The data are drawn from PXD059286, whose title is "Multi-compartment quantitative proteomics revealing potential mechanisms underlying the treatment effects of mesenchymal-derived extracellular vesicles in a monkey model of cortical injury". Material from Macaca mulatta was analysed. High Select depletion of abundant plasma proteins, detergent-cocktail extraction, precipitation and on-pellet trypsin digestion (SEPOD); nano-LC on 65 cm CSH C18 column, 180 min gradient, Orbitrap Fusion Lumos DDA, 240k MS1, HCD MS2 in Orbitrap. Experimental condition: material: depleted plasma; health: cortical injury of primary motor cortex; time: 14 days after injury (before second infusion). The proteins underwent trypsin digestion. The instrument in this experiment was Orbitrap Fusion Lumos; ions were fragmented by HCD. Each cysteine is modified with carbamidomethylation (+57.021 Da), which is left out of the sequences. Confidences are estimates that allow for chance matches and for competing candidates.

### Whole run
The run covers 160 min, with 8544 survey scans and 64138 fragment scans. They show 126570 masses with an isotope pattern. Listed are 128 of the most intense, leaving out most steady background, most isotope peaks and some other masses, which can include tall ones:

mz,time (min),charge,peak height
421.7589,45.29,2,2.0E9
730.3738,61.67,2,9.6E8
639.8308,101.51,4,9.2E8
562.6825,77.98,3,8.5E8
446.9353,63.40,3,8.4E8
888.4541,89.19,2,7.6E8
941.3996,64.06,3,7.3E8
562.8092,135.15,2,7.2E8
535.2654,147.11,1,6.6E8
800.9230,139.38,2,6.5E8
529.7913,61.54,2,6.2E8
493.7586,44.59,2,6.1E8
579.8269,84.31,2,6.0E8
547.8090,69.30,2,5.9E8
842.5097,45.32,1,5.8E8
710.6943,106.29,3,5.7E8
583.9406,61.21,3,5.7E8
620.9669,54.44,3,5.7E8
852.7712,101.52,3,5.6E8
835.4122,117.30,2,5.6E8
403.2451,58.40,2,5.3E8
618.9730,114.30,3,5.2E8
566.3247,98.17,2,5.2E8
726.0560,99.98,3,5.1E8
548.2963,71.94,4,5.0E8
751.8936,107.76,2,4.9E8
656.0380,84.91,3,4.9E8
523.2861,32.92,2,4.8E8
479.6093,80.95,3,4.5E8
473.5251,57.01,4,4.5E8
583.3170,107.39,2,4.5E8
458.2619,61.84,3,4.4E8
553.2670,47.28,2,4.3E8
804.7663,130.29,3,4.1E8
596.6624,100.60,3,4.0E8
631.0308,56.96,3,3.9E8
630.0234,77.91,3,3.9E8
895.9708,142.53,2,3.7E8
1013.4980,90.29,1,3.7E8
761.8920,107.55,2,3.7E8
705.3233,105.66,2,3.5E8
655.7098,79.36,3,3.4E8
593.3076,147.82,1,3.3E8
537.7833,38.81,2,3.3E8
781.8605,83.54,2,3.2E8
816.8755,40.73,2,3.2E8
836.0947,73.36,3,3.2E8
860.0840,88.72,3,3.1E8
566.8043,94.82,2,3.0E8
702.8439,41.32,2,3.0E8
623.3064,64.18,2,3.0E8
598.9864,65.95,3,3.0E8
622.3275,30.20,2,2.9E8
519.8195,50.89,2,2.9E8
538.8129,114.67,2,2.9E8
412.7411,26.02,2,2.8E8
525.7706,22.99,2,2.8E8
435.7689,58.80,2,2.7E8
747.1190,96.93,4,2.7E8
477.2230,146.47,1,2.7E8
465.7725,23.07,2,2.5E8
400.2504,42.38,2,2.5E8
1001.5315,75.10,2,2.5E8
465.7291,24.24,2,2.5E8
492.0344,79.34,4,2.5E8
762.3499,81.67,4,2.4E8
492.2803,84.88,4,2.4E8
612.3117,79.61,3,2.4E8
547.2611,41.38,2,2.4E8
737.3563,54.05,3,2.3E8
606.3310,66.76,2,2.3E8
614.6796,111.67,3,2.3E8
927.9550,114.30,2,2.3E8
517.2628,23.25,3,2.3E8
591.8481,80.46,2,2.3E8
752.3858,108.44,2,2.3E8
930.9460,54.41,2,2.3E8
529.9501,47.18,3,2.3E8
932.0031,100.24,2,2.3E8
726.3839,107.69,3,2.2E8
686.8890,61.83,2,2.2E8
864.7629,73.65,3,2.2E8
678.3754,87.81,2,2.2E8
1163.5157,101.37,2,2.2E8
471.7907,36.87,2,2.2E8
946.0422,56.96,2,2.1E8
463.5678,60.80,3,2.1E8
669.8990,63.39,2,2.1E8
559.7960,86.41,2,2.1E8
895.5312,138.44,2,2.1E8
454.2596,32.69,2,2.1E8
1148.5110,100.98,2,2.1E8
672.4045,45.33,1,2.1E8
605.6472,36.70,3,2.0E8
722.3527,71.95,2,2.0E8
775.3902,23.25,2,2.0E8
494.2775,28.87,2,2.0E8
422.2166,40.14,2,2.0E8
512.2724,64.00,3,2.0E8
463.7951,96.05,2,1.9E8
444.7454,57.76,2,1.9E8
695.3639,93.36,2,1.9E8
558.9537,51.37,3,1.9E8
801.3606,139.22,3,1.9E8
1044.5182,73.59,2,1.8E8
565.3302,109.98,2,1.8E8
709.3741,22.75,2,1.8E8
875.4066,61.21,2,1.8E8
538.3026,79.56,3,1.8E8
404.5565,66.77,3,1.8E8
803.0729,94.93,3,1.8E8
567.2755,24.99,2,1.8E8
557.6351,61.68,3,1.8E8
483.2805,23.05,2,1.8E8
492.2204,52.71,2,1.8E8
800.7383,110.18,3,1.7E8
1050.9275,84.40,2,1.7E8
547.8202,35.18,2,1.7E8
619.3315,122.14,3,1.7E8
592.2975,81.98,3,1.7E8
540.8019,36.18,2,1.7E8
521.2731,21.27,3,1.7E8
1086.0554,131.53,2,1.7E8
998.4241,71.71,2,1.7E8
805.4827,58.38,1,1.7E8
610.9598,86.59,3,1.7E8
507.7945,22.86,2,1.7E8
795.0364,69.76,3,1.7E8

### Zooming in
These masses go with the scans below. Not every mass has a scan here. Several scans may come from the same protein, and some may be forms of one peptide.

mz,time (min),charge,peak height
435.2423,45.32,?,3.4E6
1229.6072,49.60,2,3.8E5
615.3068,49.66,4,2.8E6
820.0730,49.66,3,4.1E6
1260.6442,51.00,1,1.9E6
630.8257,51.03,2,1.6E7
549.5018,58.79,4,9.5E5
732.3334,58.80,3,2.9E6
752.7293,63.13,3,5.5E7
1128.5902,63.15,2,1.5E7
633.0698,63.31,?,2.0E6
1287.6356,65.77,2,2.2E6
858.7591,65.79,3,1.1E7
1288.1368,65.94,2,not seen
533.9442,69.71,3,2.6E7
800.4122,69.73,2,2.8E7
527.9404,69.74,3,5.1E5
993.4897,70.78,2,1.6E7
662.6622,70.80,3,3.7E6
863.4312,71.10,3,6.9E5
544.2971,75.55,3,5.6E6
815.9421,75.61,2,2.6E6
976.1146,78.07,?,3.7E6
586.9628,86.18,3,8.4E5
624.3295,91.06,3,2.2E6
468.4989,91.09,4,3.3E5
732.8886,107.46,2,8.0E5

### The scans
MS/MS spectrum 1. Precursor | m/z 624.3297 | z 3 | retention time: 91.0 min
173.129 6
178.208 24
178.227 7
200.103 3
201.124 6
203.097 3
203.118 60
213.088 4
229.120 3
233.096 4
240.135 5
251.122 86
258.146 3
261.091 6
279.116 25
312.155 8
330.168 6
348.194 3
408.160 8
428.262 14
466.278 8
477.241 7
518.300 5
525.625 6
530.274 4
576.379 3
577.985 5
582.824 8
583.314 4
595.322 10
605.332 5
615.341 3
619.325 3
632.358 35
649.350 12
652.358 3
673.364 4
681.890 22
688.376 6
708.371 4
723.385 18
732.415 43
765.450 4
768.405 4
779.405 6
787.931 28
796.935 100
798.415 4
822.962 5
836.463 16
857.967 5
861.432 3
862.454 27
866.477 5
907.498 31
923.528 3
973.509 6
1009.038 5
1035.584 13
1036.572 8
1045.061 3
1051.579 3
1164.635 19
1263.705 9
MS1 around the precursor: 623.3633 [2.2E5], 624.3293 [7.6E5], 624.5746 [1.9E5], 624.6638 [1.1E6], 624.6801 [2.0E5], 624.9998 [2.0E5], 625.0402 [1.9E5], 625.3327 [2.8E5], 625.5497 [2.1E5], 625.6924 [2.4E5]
Fragment annotation:
466.278  y3
595.322  y4
723.385  y5
836.463  y6
907.498  y7
1035.584  y8
518.300  y8(2+)
1164.635  y9
582.824  y9(2+)
1263.705  y10
632.358  y10(2+)
681.890  y11(2+)
732.415  y12(2+)
796.935  y13(2+)
862.454  y14(2+)
279.116  b2
408.160  b3
787.931  y13-H2O(2+)
251.122  a2
173.129  int. TV-CO
201.124  int. TV
229.120  int. VE
233.096  int. ME-CO
240.135  int. EK-H2O
258.146  int. EK
261.091  int. ME
312.155  int. ETV-H2O
330.168  int. ETV
Sequences that fit:
  FMETVVEKALQEYRK (very strong)

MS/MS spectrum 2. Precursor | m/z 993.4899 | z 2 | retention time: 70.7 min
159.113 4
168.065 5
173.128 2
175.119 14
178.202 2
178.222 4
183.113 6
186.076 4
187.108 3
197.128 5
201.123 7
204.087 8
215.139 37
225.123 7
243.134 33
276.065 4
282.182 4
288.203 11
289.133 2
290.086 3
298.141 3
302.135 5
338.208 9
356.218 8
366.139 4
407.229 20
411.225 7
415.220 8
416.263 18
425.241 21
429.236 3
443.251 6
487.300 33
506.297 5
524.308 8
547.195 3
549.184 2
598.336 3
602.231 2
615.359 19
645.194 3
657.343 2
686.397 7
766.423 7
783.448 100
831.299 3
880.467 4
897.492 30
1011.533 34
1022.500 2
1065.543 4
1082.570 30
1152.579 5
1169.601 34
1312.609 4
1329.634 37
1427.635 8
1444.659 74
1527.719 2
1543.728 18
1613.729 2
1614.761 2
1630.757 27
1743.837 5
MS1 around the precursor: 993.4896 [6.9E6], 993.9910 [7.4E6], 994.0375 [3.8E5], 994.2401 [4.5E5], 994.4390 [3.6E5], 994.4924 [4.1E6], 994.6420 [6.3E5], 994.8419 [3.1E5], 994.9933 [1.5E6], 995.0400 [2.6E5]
Fragment annotation:
175.119  y1
288.203  y2
416.263  y3
487.300  y4
615.359  y5
686.397  y6
783.448  y7
897.492  y8
1011.533  y9
1082.570  y10
1169.601  y11
1329.634  y12
1444.659  y13
1543.728  y14
1630.757  y15
1743.837  y16
243.134  b2
356.218  b3
443.251  b4
657.343  b6
598.336  y5-NH3
766.423  y7-NH3
880.467  y8-NH3
1065.543  y10-NH3
1152.579  y11-NH3
1312.609  y12-NH3
1427.635  y13-NH3
1613.729  y15-NH3
225.123  b2-H2O
338.208  b3-H2O
425.241  b4-H2O
524.308  b5-H2O
215.139  a2
159.113  int. SV-CO
173.128  int. LS-CO
183.113  int. LS-H2O
187.108  int. SV
201.123  int. LS
276.065  int. DC
302.135  int. SVD
415.220  int. LSVD
Sequences that fit:
  EILSVDCSANNPAQAQLR (very strong)

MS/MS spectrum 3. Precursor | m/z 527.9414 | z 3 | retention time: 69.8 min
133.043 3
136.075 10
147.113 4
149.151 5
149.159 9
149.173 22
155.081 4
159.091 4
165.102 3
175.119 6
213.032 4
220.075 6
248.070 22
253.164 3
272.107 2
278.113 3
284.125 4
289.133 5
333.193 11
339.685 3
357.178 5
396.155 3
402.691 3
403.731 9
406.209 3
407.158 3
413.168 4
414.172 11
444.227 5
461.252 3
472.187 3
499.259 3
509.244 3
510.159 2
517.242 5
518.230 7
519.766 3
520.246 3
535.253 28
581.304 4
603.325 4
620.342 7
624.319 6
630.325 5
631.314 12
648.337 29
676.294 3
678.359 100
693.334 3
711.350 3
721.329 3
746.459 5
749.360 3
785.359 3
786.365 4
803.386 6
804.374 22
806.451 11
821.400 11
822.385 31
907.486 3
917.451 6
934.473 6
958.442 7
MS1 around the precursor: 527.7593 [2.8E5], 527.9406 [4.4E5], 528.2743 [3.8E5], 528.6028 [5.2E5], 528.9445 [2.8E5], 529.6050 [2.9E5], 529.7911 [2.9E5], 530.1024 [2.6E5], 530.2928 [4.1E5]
Fragment annotation:
147.113  y1
333.193  y2
461.252  y3
624.319  y4
693.334  y5
821.400  y6
934.473  y7
406.209  b3
535.253  b4
648.337  b5
444.227  y3-NH3
803.386  y6-H2O
804.374  y6-NH3
402.691  y6-NH3(2+)
917.451  y7-NH3
517.242  b4-H2O
518.230  b4-NH3
630.325  b5-H2O
631.314  b5-NH3
620.342  a5
357.178  int. NEL
407.158  int. YNE
520.246  int. YNEL
136.075  immonium Y
159.091  immonium W
Sequences that fit:
  KYNELLQS[Dehydrated]YQWK (moderate)

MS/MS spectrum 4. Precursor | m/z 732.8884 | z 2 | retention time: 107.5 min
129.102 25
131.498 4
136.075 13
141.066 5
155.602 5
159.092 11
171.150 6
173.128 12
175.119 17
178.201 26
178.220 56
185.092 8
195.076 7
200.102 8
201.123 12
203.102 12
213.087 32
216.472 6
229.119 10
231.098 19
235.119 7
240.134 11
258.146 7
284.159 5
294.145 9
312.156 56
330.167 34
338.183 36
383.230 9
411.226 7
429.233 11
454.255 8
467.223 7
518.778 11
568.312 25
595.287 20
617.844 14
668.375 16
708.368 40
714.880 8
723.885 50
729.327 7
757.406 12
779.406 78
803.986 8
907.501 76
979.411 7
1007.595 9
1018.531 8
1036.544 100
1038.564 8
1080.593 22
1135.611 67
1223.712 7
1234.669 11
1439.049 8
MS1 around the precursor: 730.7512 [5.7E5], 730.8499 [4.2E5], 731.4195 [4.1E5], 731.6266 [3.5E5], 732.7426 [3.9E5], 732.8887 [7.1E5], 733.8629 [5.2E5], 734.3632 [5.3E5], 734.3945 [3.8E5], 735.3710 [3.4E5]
Fragment annotation:
175.119  y1
338.183  y2
467.223  y3
595.287  y4
708.368  y5
779.406  y6
907.501  y7
454.255  y7(2+)
1036.544  y8
518.778  y8(2+)
1135.611  y9
568.312  y9(2+)
1234.669  y10
617.844  y10(2+)
668.375  y11(2+)
231.098  b2
330.167  b3
429.233  b4
757.406  b7
1018.531  y8-H2O
213.087  b2-H2O
312.156  b3-H2O
411.226  b4-H2O
203.102  a2
723.885  precursor-H2O(2+)
173.128  int. TV-CO
201.123  int. TV
229.119  int. VE
240.134  int. EK-H2O
258.146  int. EK
136.075  immonium Y
Sequences that fit:
  ETVVEKALQEYR (very strong)

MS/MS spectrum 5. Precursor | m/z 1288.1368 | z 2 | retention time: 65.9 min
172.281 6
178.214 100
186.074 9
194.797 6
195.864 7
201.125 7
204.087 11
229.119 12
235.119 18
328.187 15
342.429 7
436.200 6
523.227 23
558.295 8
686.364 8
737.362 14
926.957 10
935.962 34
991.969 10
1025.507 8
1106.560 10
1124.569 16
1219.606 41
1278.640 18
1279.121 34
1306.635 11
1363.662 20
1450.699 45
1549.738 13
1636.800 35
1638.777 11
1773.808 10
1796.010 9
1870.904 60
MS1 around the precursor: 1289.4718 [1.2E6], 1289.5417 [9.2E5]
Fragment annotation:
436.200  y3
523.227  y4
737.362  y6
1219.606  y11
1306.635  y12
1363.662  y13
1450.699  y14
1636.800  y16
1870.904  y18
935.962  y18(2+)
229.119  b2
328.187  b3
1025.507  b9
1124.569  b10
926.957  y18-H2O(2+)
558.295  b5-H2O
1106.560  b10-H2O
201.125  a2
1278.640  precursor-H2O(2+)
1279.121  precursor-NH3(2+)
235.119  int. PH
Sequences that fit:
  EVVFTQPHSVSGSPGQTVTISCTR at M+1 (very strong)

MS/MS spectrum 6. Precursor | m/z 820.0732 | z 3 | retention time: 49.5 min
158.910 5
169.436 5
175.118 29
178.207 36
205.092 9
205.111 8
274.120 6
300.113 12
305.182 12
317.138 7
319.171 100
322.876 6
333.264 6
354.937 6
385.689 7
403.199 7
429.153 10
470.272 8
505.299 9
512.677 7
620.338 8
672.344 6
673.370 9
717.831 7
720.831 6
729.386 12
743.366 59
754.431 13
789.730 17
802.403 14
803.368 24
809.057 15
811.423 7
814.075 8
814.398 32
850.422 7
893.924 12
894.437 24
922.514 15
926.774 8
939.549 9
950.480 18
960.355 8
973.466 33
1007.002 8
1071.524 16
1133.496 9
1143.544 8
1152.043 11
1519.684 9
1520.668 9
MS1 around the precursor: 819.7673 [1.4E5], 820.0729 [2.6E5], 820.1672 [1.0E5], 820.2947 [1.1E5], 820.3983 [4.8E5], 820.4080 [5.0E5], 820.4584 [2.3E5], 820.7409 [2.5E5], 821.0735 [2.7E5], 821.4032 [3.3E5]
Fragment annotation:
175.118  y1
939.549  y8
470.272  y8(2+)
743.366  y13(2+)
850.422  y15(2+)
893.924  y16(2+)
950.480  y17(2+)
1007.002  y18(2+)
1071.524  y19(2+)
317.138  b2
672.344  b5
973.466  b8
1133.496  b9
1519.684  b13
754.431  y6-NH3
922.514  y8-NH3
300.113  b2-NH3
429.153  b3-NH3
814.075  precursor-H2O(3+)
814.398  precursor-NH3(3+)
Sequences that fit:
  CREILSVDCSANNPAQAQLRR (strong)

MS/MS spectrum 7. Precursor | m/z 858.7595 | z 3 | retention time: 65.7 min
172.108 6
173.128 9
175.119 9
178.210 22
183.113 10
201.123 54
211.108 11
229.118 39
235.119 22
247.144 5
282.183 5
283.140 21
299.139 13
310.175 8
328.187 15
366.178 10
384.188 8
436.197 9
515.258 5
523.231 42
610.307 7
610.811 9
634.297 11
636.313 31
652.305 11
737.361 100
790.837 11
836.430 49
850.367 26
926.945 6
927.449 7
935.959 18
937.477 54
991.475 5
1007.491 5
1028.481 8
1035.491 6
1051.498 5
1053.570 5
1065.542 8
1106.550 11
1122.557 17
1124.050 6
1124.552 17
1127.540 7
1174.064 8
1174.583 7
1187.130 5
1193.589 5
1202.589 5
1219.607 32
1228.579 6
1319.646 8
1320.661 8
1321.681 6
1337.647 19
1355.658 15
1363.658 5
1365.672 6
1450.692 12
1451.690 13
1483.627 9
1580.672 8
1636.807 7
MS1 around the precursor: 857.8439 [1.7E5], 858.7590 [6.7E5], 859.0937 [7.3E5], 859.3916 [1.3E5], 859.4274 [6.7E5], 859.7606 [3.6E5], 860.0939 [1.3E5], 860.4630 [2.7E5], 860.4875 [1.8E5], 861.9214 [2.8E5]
Fragment annotation:
175.119  y1
436.197  y3
523.231  y4
636.313  y5
737.361  y6
836.430  y7
937.477  y8
1065.542  y9
1122.557  y10
1219.607  y11
610.307  y11(2+)
1363.658  y13
1450.692  y14
1636.807  y16
935.959  y18(2+)
1124.050  y21(2+)
229.118  b2
328.187  b3
1355.658  b13
1202.589  y11-NH3
926.945  y18-H2O(2+)
927.449  y18-NH3(2+)
991.475  y19-NH3(2+)
211.108  b2-H2O
310.175  b3-H2O
1007.491  b9-H2O
1106.550  b10-H2O
1193.589  b11-H2O
1337.647  b13-H2O
201.123  a2
235.119  int. PH
247.144  int. VF
283.140  int. PGQ
384.188  int. PGQT
610.811  y11(2+) 13C
1451.690  y14 13C
Sequences that fit:
  EVVFTQPHSVSGSPGQTVTISCTR (very strong)

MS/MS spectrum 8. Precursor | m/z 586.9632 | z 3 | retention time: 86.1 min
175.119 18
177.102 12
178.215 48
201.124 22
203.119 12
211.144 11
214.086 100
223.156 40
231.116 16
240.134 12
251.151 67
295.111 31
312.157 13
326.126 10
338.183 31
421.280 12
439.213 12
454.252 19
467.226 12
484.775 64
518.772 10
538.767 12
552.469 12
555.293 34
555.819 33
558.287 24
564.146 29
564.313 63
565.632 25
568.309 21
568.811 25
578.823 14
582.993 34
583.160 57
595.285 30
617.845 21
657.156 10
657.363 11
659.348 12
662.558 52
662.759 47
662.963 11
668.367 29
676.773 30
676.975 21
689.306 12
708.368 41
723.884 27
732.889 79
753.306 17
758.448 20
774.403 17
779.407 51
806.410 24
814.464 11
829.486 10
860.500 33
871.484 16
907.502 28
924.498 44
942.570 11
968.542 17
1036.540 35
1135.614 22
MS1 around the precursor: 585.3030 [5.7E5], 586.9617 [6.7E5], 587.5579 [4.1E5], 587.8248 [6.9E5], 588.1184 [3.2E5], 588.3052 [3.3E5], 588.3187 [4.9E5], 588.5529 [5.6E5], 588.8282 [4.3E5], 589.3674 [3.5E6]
Against scan 4, the neutral mass is about 294.11 Da heavier. Recurring here: that scan's y7, y7(2+), y8, y8(2+), y9, y9(2+), y10(2+) and y11(2+).
Fragment annotation:
175.119  y1
338.183  y2
467.226  y3
595.285  y4
708.368  y5
779.407  y6
907.502  y7
454.252  y7(2+)
1036.540  y8
518.772  y8(2+)
1135.614  y9
568.309  y9(2+)
617.845  y10(2+)
668.367  y11(2+)
732.889  y12(2+)
806.410  y13(2+)
295.111  b2
723.884  y12-H2O(2+)
774.403  y13-CH4SO(2+)
565.632  precursor-CH4SO(3+)
568.811  y9(2+) 13C
Sequences that fit:
  FM[Oxidation]ETVVEKALQEYR (very strong)

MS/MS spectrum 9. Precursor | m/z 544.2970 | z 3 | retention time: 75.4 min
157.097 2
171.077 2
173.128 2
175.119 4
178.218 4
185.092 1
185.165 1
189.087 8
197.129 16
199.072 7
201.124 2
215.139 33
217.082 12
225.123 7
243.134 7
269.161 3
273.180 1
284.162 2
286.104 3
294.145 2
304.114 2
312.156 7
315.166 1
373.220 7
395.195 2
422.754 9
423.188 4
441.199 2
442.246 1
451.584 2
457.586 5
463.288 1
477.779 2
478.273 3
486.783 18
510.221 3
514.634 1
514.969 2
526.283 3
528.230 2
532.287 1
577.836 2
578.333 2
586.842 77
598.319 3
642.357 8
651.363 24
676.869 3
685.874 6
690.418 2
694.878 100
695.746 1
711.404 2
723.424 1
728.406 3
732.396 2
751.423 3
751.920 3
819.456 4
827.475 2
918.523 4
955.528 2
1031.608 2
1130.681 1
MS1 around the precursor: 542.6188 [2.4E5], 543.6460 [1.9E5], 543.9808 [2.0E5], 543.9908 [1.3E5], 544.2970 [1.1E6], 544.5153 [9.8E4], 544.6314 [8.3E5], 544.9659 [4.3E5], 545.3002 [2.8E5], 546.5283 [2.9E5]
Fragment annotation:
175.119  y1
273.180  y4(2+)
373.220  y6(2+)
422.754  y7(2+)
486.783  y8(2+)
586.842  y10(2+)
651.363  y11(2+)
694.878  y12(2+)
751.423  y13(2+)
243.134  b2
728.406  y6-NH3
827.475  y7-NH3
955.528  y8-NH3
477.779  y8-H2O(2+)
478.273  y8-NH3(2+)
577.836  y10-H2O(2+)
578.333  y10-NH3(2+)
642.357  y11-H2O(2+)
685.874  y12-H2O(2+)
225.123  b2-H2O
312.156  b3-H2O
441.199  b4-H2O
528.230  b5-H2O
215.139  a2
173.128  int. LS-CO
189.087  int. SE-CO
199.072  int. SE-H2O
201.124  int. LS
217.082  int. SE
286.104  int. SES-H2O
304.114  int. SES
751.920  y13(2+) 13C
Sequences that fit:
  ELSESLQVAERLTR (very strong)
Likely also present: SPNSIVIVENLTSKK/3 at m/z 543.65, with b2 185.092, y4 463.288, b6 598.319, y6 690.418, b7 711.404, y7 819.456, y8 918.523, y9 1031.608, y10 1130.681

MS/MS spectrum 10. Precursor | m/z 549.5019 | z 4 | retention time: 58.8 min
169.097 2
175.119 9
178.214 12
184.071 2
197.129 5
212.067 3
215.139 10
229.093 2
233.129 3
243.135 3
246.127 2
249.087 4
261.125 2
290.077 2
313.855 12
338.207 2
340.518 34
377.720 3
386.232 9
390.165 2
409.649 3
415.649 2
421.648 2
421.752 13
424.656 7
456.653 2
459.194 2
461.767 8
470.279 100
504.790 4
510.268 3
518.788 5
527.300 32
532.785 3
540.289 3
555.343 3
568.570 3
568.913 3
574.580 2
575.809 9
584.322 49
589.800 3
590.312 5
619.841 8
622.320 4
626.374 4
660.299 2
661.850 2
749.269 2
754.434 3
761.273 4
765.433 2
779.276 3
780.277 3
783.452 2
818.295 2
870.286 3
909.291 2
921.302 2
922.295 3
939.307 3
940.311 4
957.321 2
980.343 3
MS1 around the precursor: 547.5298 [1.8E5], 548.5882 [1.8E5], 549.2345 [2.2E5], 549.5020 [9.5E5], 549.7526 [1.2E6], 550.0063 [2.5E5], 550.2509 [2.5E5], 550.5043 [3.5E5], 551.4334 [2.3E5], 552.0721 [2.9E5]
Against scan 6, this peptide measures about 263.22 Da lighter. Shared peaks include that scan's y1 and y8(2+). Shifted by that mass: that scan's b9 to 870.286 (b7 here).
Fragment annotation:
175.119  y1
215.139  y5(3+)
386.232  y6(2+)
421.752  y7(2+)
470.279  y8(2+)
313.855  y8(3+)
527.300  y9(2+)
584.322  y10(2+)
619.841  y11(2+)
243.135  b2
870.286  b7
957.321  b8
555.343  y4-NH3
626.374  y5-NH3
754.434  y6-NH3
377.720  y6-NH3(2+)
461.767  y8-NH3(2+)
518.788  y9-NH3(2+)
575.809  y10-NH3(2+)
338.207  b3-H2O
939.307  b8-H2O
169.097  int. PA
229.093  int. NN
940.311  b8-H2O 13C
Sequences that fit:
  EILSVDCSANNPAQAQLRR and an iron(III) ion in place of three protons (+52.911 Da), position not fixed by the fragments (strong)

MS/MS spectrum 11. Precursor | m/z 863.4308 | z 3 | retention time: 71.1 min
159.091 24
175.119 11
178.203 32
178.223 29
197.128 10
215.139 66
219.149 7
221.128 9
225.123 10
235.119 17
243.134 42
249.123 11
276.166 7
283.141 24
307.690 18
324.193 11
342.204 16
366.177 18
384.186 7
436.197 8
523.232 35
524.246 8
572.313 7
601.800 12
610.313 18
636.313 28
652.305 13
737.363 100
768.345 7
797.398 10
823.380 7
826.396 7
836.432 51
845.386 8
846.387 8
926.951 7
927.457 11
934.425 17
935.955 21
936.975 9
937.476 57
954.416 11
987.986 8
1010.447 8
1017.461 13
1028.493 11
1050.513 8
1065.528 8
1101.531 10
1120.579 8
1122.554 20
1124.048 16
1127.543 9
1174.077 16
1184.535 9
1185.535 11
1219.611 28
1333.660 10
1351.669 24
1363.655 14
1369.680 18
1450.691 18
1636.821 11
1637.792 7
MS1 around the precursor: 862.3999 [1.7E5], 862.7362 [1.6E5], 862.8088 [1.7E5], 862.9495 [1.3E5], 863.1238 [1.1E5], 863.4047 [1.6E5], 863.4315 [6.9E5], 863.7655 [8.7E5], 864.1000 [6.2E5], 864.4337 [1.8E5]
Against scan 7, this peptide measures about 14.01 Da heavier. Recurring here: that scan's y10, y11, y11(2+), y13, y14, y16, y18(2+) and y21(2+). Moved by the same mass: that scan's b2 to 243.134, b3 to 342.204, b13 to 1369.680.
Fragment annotation:
175.119  y1
276.166  y2
436.197  y3
523.232  y4
636.313  y5
737.363  y6
836.432  y7
937.476  y8
1065.528  y9
1122.554  y10
1219.611  y11
610.313  y11(2+)
1363.655  y13
1450.691  y14
1636.821  y16
935.955  y18(2+)
1050.513  y20(2+)
1124.048  y21(2+)
243.134  b2
342.204  b3
1369.680  b13
826.396  b16(2+)
601.800  y11-NH3(2+)
926.951  y18-H2O(2+)
927.457  y18-NH3(2+)
225.123  b2-H2O
324.193  b3-H2O
572.313  b5-H2O
1120.579  b10-H2O
1351.669  b13-H2O
215.139  a2
221.128  int. FT-CO
235.119  int. PH
249.123  int. FT
283.141  int. PGQ
384.186  int. PGQT
Sequences that fit:
  E[Methyl]VVFTQPHSVSGSPGQTVTISCTR (strong)

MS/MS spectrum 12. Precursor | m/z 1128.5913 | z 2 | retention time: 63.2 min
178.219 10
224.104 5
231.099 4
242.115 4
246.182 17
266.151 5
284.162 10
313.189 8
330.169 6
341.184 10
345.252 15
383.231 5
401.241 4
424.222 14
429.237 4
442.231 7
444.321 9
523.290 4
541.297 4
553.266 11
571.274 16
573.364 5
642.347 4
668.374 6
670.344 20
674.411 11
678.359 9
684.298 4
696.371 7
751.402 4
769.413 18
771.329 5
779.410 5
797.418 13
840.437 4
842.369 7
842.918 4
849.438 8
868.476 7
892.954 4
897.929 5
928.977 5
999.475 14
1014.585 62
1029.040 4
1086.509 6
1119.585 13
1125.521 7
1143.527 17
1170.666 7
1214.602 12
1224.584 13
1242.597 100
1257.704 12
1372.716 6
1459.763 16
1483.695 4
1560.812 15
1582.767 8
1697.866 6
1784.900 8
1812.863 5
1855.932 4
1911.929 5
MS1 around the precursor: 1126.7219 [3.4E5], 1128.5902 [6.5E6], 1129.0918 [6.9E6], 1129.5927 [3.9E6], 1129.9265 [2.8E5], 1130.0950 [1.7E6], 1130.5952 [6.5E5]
Fragment annotation:
246.182  y2
345.252  y3
444.321  y4
573.364  y5
674.411  y6
1014.585  y10
1170.666  y12
1257.704  y13
1372.716  y14
1459.763  y15
1560.812  y16
1697.866  y17
849.438  y17(2+)
1784.900  y18
892.954  y18(2+)
1855.932  y19
401.241  b4
696.371  b7
797.418  b8
999.475  b10
1086.509  b11
1143.527  b12
1242.597  b13
1483.695  b16
1582.767  b17
1812.863  b19
1911.929  b20
840.437  y17-H2O(2+)
284.162  b3-H2O
383.231  b4-H2O
541.297  b6-H2O
678.359  b7-H2O
779.410  b8-H2O
1125.521  b12-H2O
1224.584  b13-H2O
897.929  b19-H2O(2+)
668.374  a7
1214.602  a13
1119.585  precursor-H2O(2+)
224.104  int. PSG-H2O
231.099  int. TE
242.115  int. PSG
330.169  int. VTE
341.184  int. SGVP
429.237  int. VTEV
442.231  int. PSGVT
571.274  int. PSGVTE
Sequences that fit:
  VTTVASHTSDSGVPSGVTEVVVK (very strong)

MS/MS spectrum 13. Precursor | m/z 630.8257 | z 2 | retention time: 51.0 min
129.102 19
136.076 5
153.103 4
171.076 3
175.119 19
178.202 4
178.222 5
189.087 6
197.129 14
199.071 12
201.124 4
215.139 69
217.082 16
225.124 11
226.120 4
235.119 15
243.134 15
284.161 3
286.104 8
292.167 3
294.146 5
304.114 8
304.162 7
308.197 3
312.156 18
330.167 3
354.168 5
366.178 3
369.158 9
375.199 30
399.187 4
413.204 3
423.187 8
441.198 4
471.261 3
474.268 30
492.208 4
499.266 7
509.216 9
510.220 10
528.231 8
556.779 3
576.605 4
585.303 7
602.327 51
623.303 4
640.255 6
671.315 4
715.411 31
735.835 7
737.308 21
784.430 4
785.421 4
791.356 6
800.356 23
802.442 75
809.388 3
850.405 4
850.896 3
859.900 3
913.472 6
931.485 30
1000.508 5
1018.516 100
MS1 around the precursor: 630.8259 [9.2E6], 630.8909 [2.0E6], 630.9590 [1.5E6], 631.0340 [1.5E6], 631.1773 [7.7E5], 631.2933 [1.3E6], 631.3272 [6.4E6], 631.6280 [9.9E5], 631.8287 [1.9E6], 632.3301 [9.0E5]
Fragment annotation:
175.119  y1
304.162  y2
375.199  y3
474.268  y4
602.327  y5
715.411  y6
802.442  y7
931.485  y8
1018.516  y9
243.134  b2
330.167  b3
585.303  y5-NH3
784.430  y7-H2O
785.421  y7-NH3
913.472  y8-H2O
1000.508  y9-H2O
225.124  b2-H2O
312.156  b3-H2O
441.198  b4-H2O
528.231  b5-H2O
215.139  a2
189.087  int. SE-CO
199.071  int. SE-H2O
201.124  int. LS
217.082  int. SE
286.104  int. SES-H2O
304.114  int. SES
Sequences that fit:
  ELSESLQVAER (very strong)

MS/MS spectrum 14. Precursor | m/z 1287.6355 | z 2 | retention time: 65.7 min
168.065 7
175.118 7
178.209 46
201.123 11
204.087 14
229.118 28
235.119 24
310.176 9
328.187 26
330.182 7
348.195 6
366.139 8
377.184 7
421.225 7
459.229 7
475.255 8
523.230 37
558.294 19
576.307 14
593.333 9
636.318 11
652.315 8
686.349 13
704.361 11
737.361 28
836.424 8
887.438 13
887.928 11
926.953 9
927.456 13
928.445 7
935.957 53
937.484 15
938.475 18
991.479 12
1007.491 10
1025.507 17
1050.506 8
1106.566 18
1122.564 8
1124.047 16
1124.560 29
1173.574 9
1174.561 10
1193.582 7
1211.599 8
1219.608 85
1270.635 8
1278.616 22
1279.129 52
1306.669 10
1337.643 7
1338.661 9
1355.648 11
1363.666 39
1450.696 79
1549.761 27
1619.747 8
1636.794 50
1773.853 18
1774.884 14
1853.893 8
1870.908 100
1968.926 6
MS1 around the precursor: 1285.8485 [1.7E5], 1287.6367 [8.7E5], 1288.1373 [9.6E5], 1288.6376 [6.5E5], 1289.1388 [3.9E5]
Same neutral mass as scan 7, in a different charge state and at about the same time. The peaks in common include that scan's y8, y10, y11, y13, y14, y16, y18(2+) and y21(2+).
Fragment annotation:
175.118  y1
523.230  y4
636.318  y5
737.361  y6
836.424  y7
937.484  y8
1122.564  y10
1219.608  y11
1363.666  y13
1450.696  y14
1549.761  y15
1636.794  y16
1773.853  y17
887.438  y17(2+)
1870.908  y18
935.957  y18(2+)
1050.506  y20(2+)
1124.047  y21(2+)
1173.574  y22(2+)
229.118  b2
328.187  b3
475.255  b4
576.307  b5
704.361  b6
938.475  b8
1025.507  b9
1124.560  b10
1211.599  b11
1355.648  b13
1853.893  y18-NH3
926.953  y18-H2O(2+)
927.456  y18-NH3(2+)
991.479  y19-NH3(2+)
310.176  b3-H2O
558.294  b5-H2O
686.349  b6-H2O
1007.491  b9-H2O
1106.566  b10-H2O
1193.582  b11-H2O
1337.643  b13-H2O
201.123  a2
1278.616  precursor-H2O(2+)
1279.129  precursor-NH3(2+)
235.119  int. PH
377.184  int. FTQ
Sequences that fit:
  EVVFTQPHSVSGSPGQTVTISCTR (very strong)

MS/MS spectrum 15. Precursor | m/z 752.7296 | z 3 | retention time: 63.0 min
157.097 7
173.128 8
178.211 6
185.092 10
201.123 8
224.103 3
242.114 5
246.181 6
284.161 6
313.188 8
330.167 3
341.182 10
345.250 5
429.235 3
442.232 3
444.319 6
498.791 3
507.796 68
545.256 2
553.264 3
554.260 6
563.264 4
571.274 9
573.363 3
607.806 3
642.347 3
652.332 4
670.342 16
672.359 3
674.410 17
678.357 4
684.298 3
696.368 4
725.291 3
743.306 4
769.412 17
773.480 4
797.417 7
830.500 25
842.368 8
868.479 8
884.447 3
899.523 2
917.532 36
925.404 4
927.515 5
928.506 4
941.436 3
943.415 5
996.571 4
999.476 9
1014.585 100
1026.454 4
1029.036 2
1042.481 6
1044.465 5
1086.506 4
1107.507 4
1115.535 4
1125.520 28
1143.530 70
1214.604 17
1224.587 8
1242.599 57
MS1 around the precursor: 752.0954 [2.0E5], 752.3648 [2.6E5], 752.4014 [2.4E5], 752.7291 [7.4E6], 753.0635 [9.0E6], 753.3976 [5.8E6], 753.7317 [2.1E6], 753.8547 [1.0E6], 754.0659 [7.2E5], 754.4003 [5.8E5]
Same neutral mass as scan 12, in a different charge state and at about the same time. Shared peaks include that scan's b12, b13, y2, y3, y4, y5, y6 and y10.
Fragment annotation:
246.181  y2
345.250  y3
173.128  y3(2+)
444.319  y4
573.363  y5
674.410  y6
773.480  y7
830.500  y8
917.532  y9
1014.585  y10
507.796  y10(2+)
201.123  b2
696.368  b7
797.417  b8
884.447  b9
999.476  b10
1086.506  b11
1143.530  b12
1242.599  b13
899.523  y9-H2O
996.571  y10-H2O
498.791  y10-H2O(2+)
284.161  b3-H2O
678.357  b7-H2O
1125.520  b12-H2O
563.264  b12-H2O(2+)
1224.587  b13-H2O
1115.535  a12
1214.604  a13
157.097  int. GV
185.092  int. PS
224.103  int. PSG-H2O
242.114  int. PSG
330.167  int. VTE
341.182  int. SGVP
429.235  int. VTEV
442.232  int. PSGVT
571.274  int. PSGVTE
Sequences that fit:
  VTTVASHTSDSGVPSGVTEVVVK (very strong)

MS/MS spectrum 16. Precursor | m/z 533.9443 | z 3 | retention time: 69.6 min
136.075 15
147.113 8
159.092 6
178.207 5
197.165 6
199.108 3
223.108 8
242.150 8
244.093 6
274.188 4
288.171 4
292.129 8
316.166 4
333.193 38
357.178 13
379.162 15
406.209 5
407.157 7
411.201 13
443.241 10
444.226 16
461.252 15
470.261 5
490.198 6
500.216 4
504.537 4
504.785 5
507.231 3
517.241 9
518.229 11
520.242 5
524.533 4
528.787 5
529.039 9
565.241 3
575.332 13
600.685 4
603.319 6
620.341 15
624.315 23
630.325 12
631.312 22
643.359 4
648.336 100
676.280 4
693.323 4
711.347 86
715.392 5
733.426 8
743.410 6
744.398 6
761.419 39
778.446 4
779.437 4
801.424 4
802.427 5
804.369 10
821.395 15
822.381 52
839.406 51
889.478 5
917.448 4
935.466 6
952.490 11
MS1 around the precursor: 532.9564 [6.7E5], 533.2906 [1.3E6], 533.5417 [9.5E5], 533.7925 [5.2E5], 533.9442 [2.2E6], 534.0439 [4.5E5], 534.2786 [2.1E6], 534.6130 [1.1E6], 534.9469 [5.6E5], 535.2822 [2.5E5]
Fragment annotation:
147.113  y1
333.193  y2
461.252  y3
624.315  y4
711.347  y5
839.406  y6
952.490  y7
406.209  b3
648.336  b5
761.419  b6
889.478  b7
316.166  y2-NH3
443.241  y3-H2O
444.226  y3-NH3
821.395  y6-H2O
822.381  y6-NH3
411.201  y6-H2O(2+)
935.466  y7-NH3
517.241  b4-H2O
518.229  b4-NH3
630.325  b5-H2O
631.312  b5-NH3
743.410  b6-H2O
744.398  b6-NH3
620.341  a5
733.426  a6
242.150  int. LQ
244.093  int. NE
292.129  int. YQ
357.178  int. NEL
379.162  int. QSY
407.157  int. YNE
470.261  int. NELL
520.242  int. YNEL
565.241  int. SYQW
136.075  immonium Y
159.092  immonium W
Sequences that fit:
  KYNELLQSYQWK (very strong)

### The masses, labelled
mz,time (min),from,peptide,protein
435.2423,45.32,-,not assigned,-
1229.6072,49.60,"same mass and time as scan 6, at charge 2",CREILSVDCSANNPAQAQLRR,CLU
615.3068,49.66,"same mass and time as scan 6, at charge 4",CREILSVDCSANNPAQAQLRR,CLU
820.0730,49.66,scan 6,CREILSVDCSANNPAQAQLRR,CLU
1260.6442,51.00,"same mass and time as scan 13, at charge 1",ELSESLQVAER,CLU
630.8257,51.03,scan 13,ELSESLQVAER,CLU
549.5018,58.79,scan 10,"EILSVDCSANNPAQAQLRR, carrying an iron(III) ion in place of three protons (+52.911 Da) at an undetermined site",CLU
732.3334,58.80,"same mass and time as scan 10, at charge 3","EILSVDCSANNPAQAQLRR and an iron(III) ion in place of three protons (+52.911 Da), position not fixed by the fragments",CLU
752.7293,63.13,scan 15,VTTVASHTSDSGVPSGVTEVVVK,CLU
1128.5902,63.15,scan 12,VTTVASHTSDSGVPSGVTEVVVK,CLU
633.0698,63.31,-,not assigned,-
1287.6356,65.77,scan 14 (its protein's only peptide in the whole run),EVVFTQPHSVSGSPGQTVTISCTR,Anti-quaternary epitope monoclonal antibody light chain (F1D891) (rests on one peptide)
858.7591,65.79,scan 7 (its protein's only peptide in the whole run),EVVFTQPHSVSGSPGQTVTISCTR,Anti-quaternary epitope monoclonal antibody light chain (F1D891) (rests on one peptide)
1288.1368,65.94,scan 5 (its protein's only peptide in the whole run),EVVFTQPHSVSGSPGQTVTISCTR at M+1,Anti-quaternary epitope monoclonal antibody light chain (F1D891) (rests on one peptide)
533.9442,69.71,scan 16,KYNELLQSYQWK,CLU
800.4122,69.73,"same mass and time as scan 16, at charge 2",KYNELLQSYQWK,CLU
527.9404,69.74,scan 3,KYNELLQS[Dehydrated]YQWK (uncertain),"CLU, if the peptide is right"
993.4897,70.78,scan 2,EILSVDCSANNPAQAQLR,CLU
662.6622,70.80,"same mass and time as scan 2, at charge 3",EILSVDCSANNPAQAQLR,CLU
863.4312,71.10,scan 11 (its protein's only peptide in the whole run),E[Methyl]VVFTQPHSVSGSPGQTVTISCTR,Anti-quaternary epitope monoclonal antibody light chain (F1D891) (rests on one peptide)
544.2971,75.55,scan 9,ELSESLQVAERLTR,CLU
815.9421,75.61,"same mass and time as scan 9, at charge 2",ELSESLQVAERLTR,CLU
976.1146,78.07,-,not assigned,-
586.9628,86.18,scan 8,FM[Oxidation]ETVVEKALQEYR,CLU
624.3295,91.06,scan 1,FMETVVEKALQEYRK,CLU
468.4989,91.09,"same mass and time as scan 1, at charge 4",FMETVVEKALQEYRK,CLU
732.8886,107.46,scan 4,ETVVEKALQEYR,CLU

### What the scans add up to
- Scans 1, 2, 4, 6, 8, 9, 10, 12, 13, 15 and 16: 10 peptides of Clusterin (CLU, A0A5F7ZJ02). These scans cover residues 345-391, 426-448 and 470-484 of its 489 residues. Scan 3 may belong here too.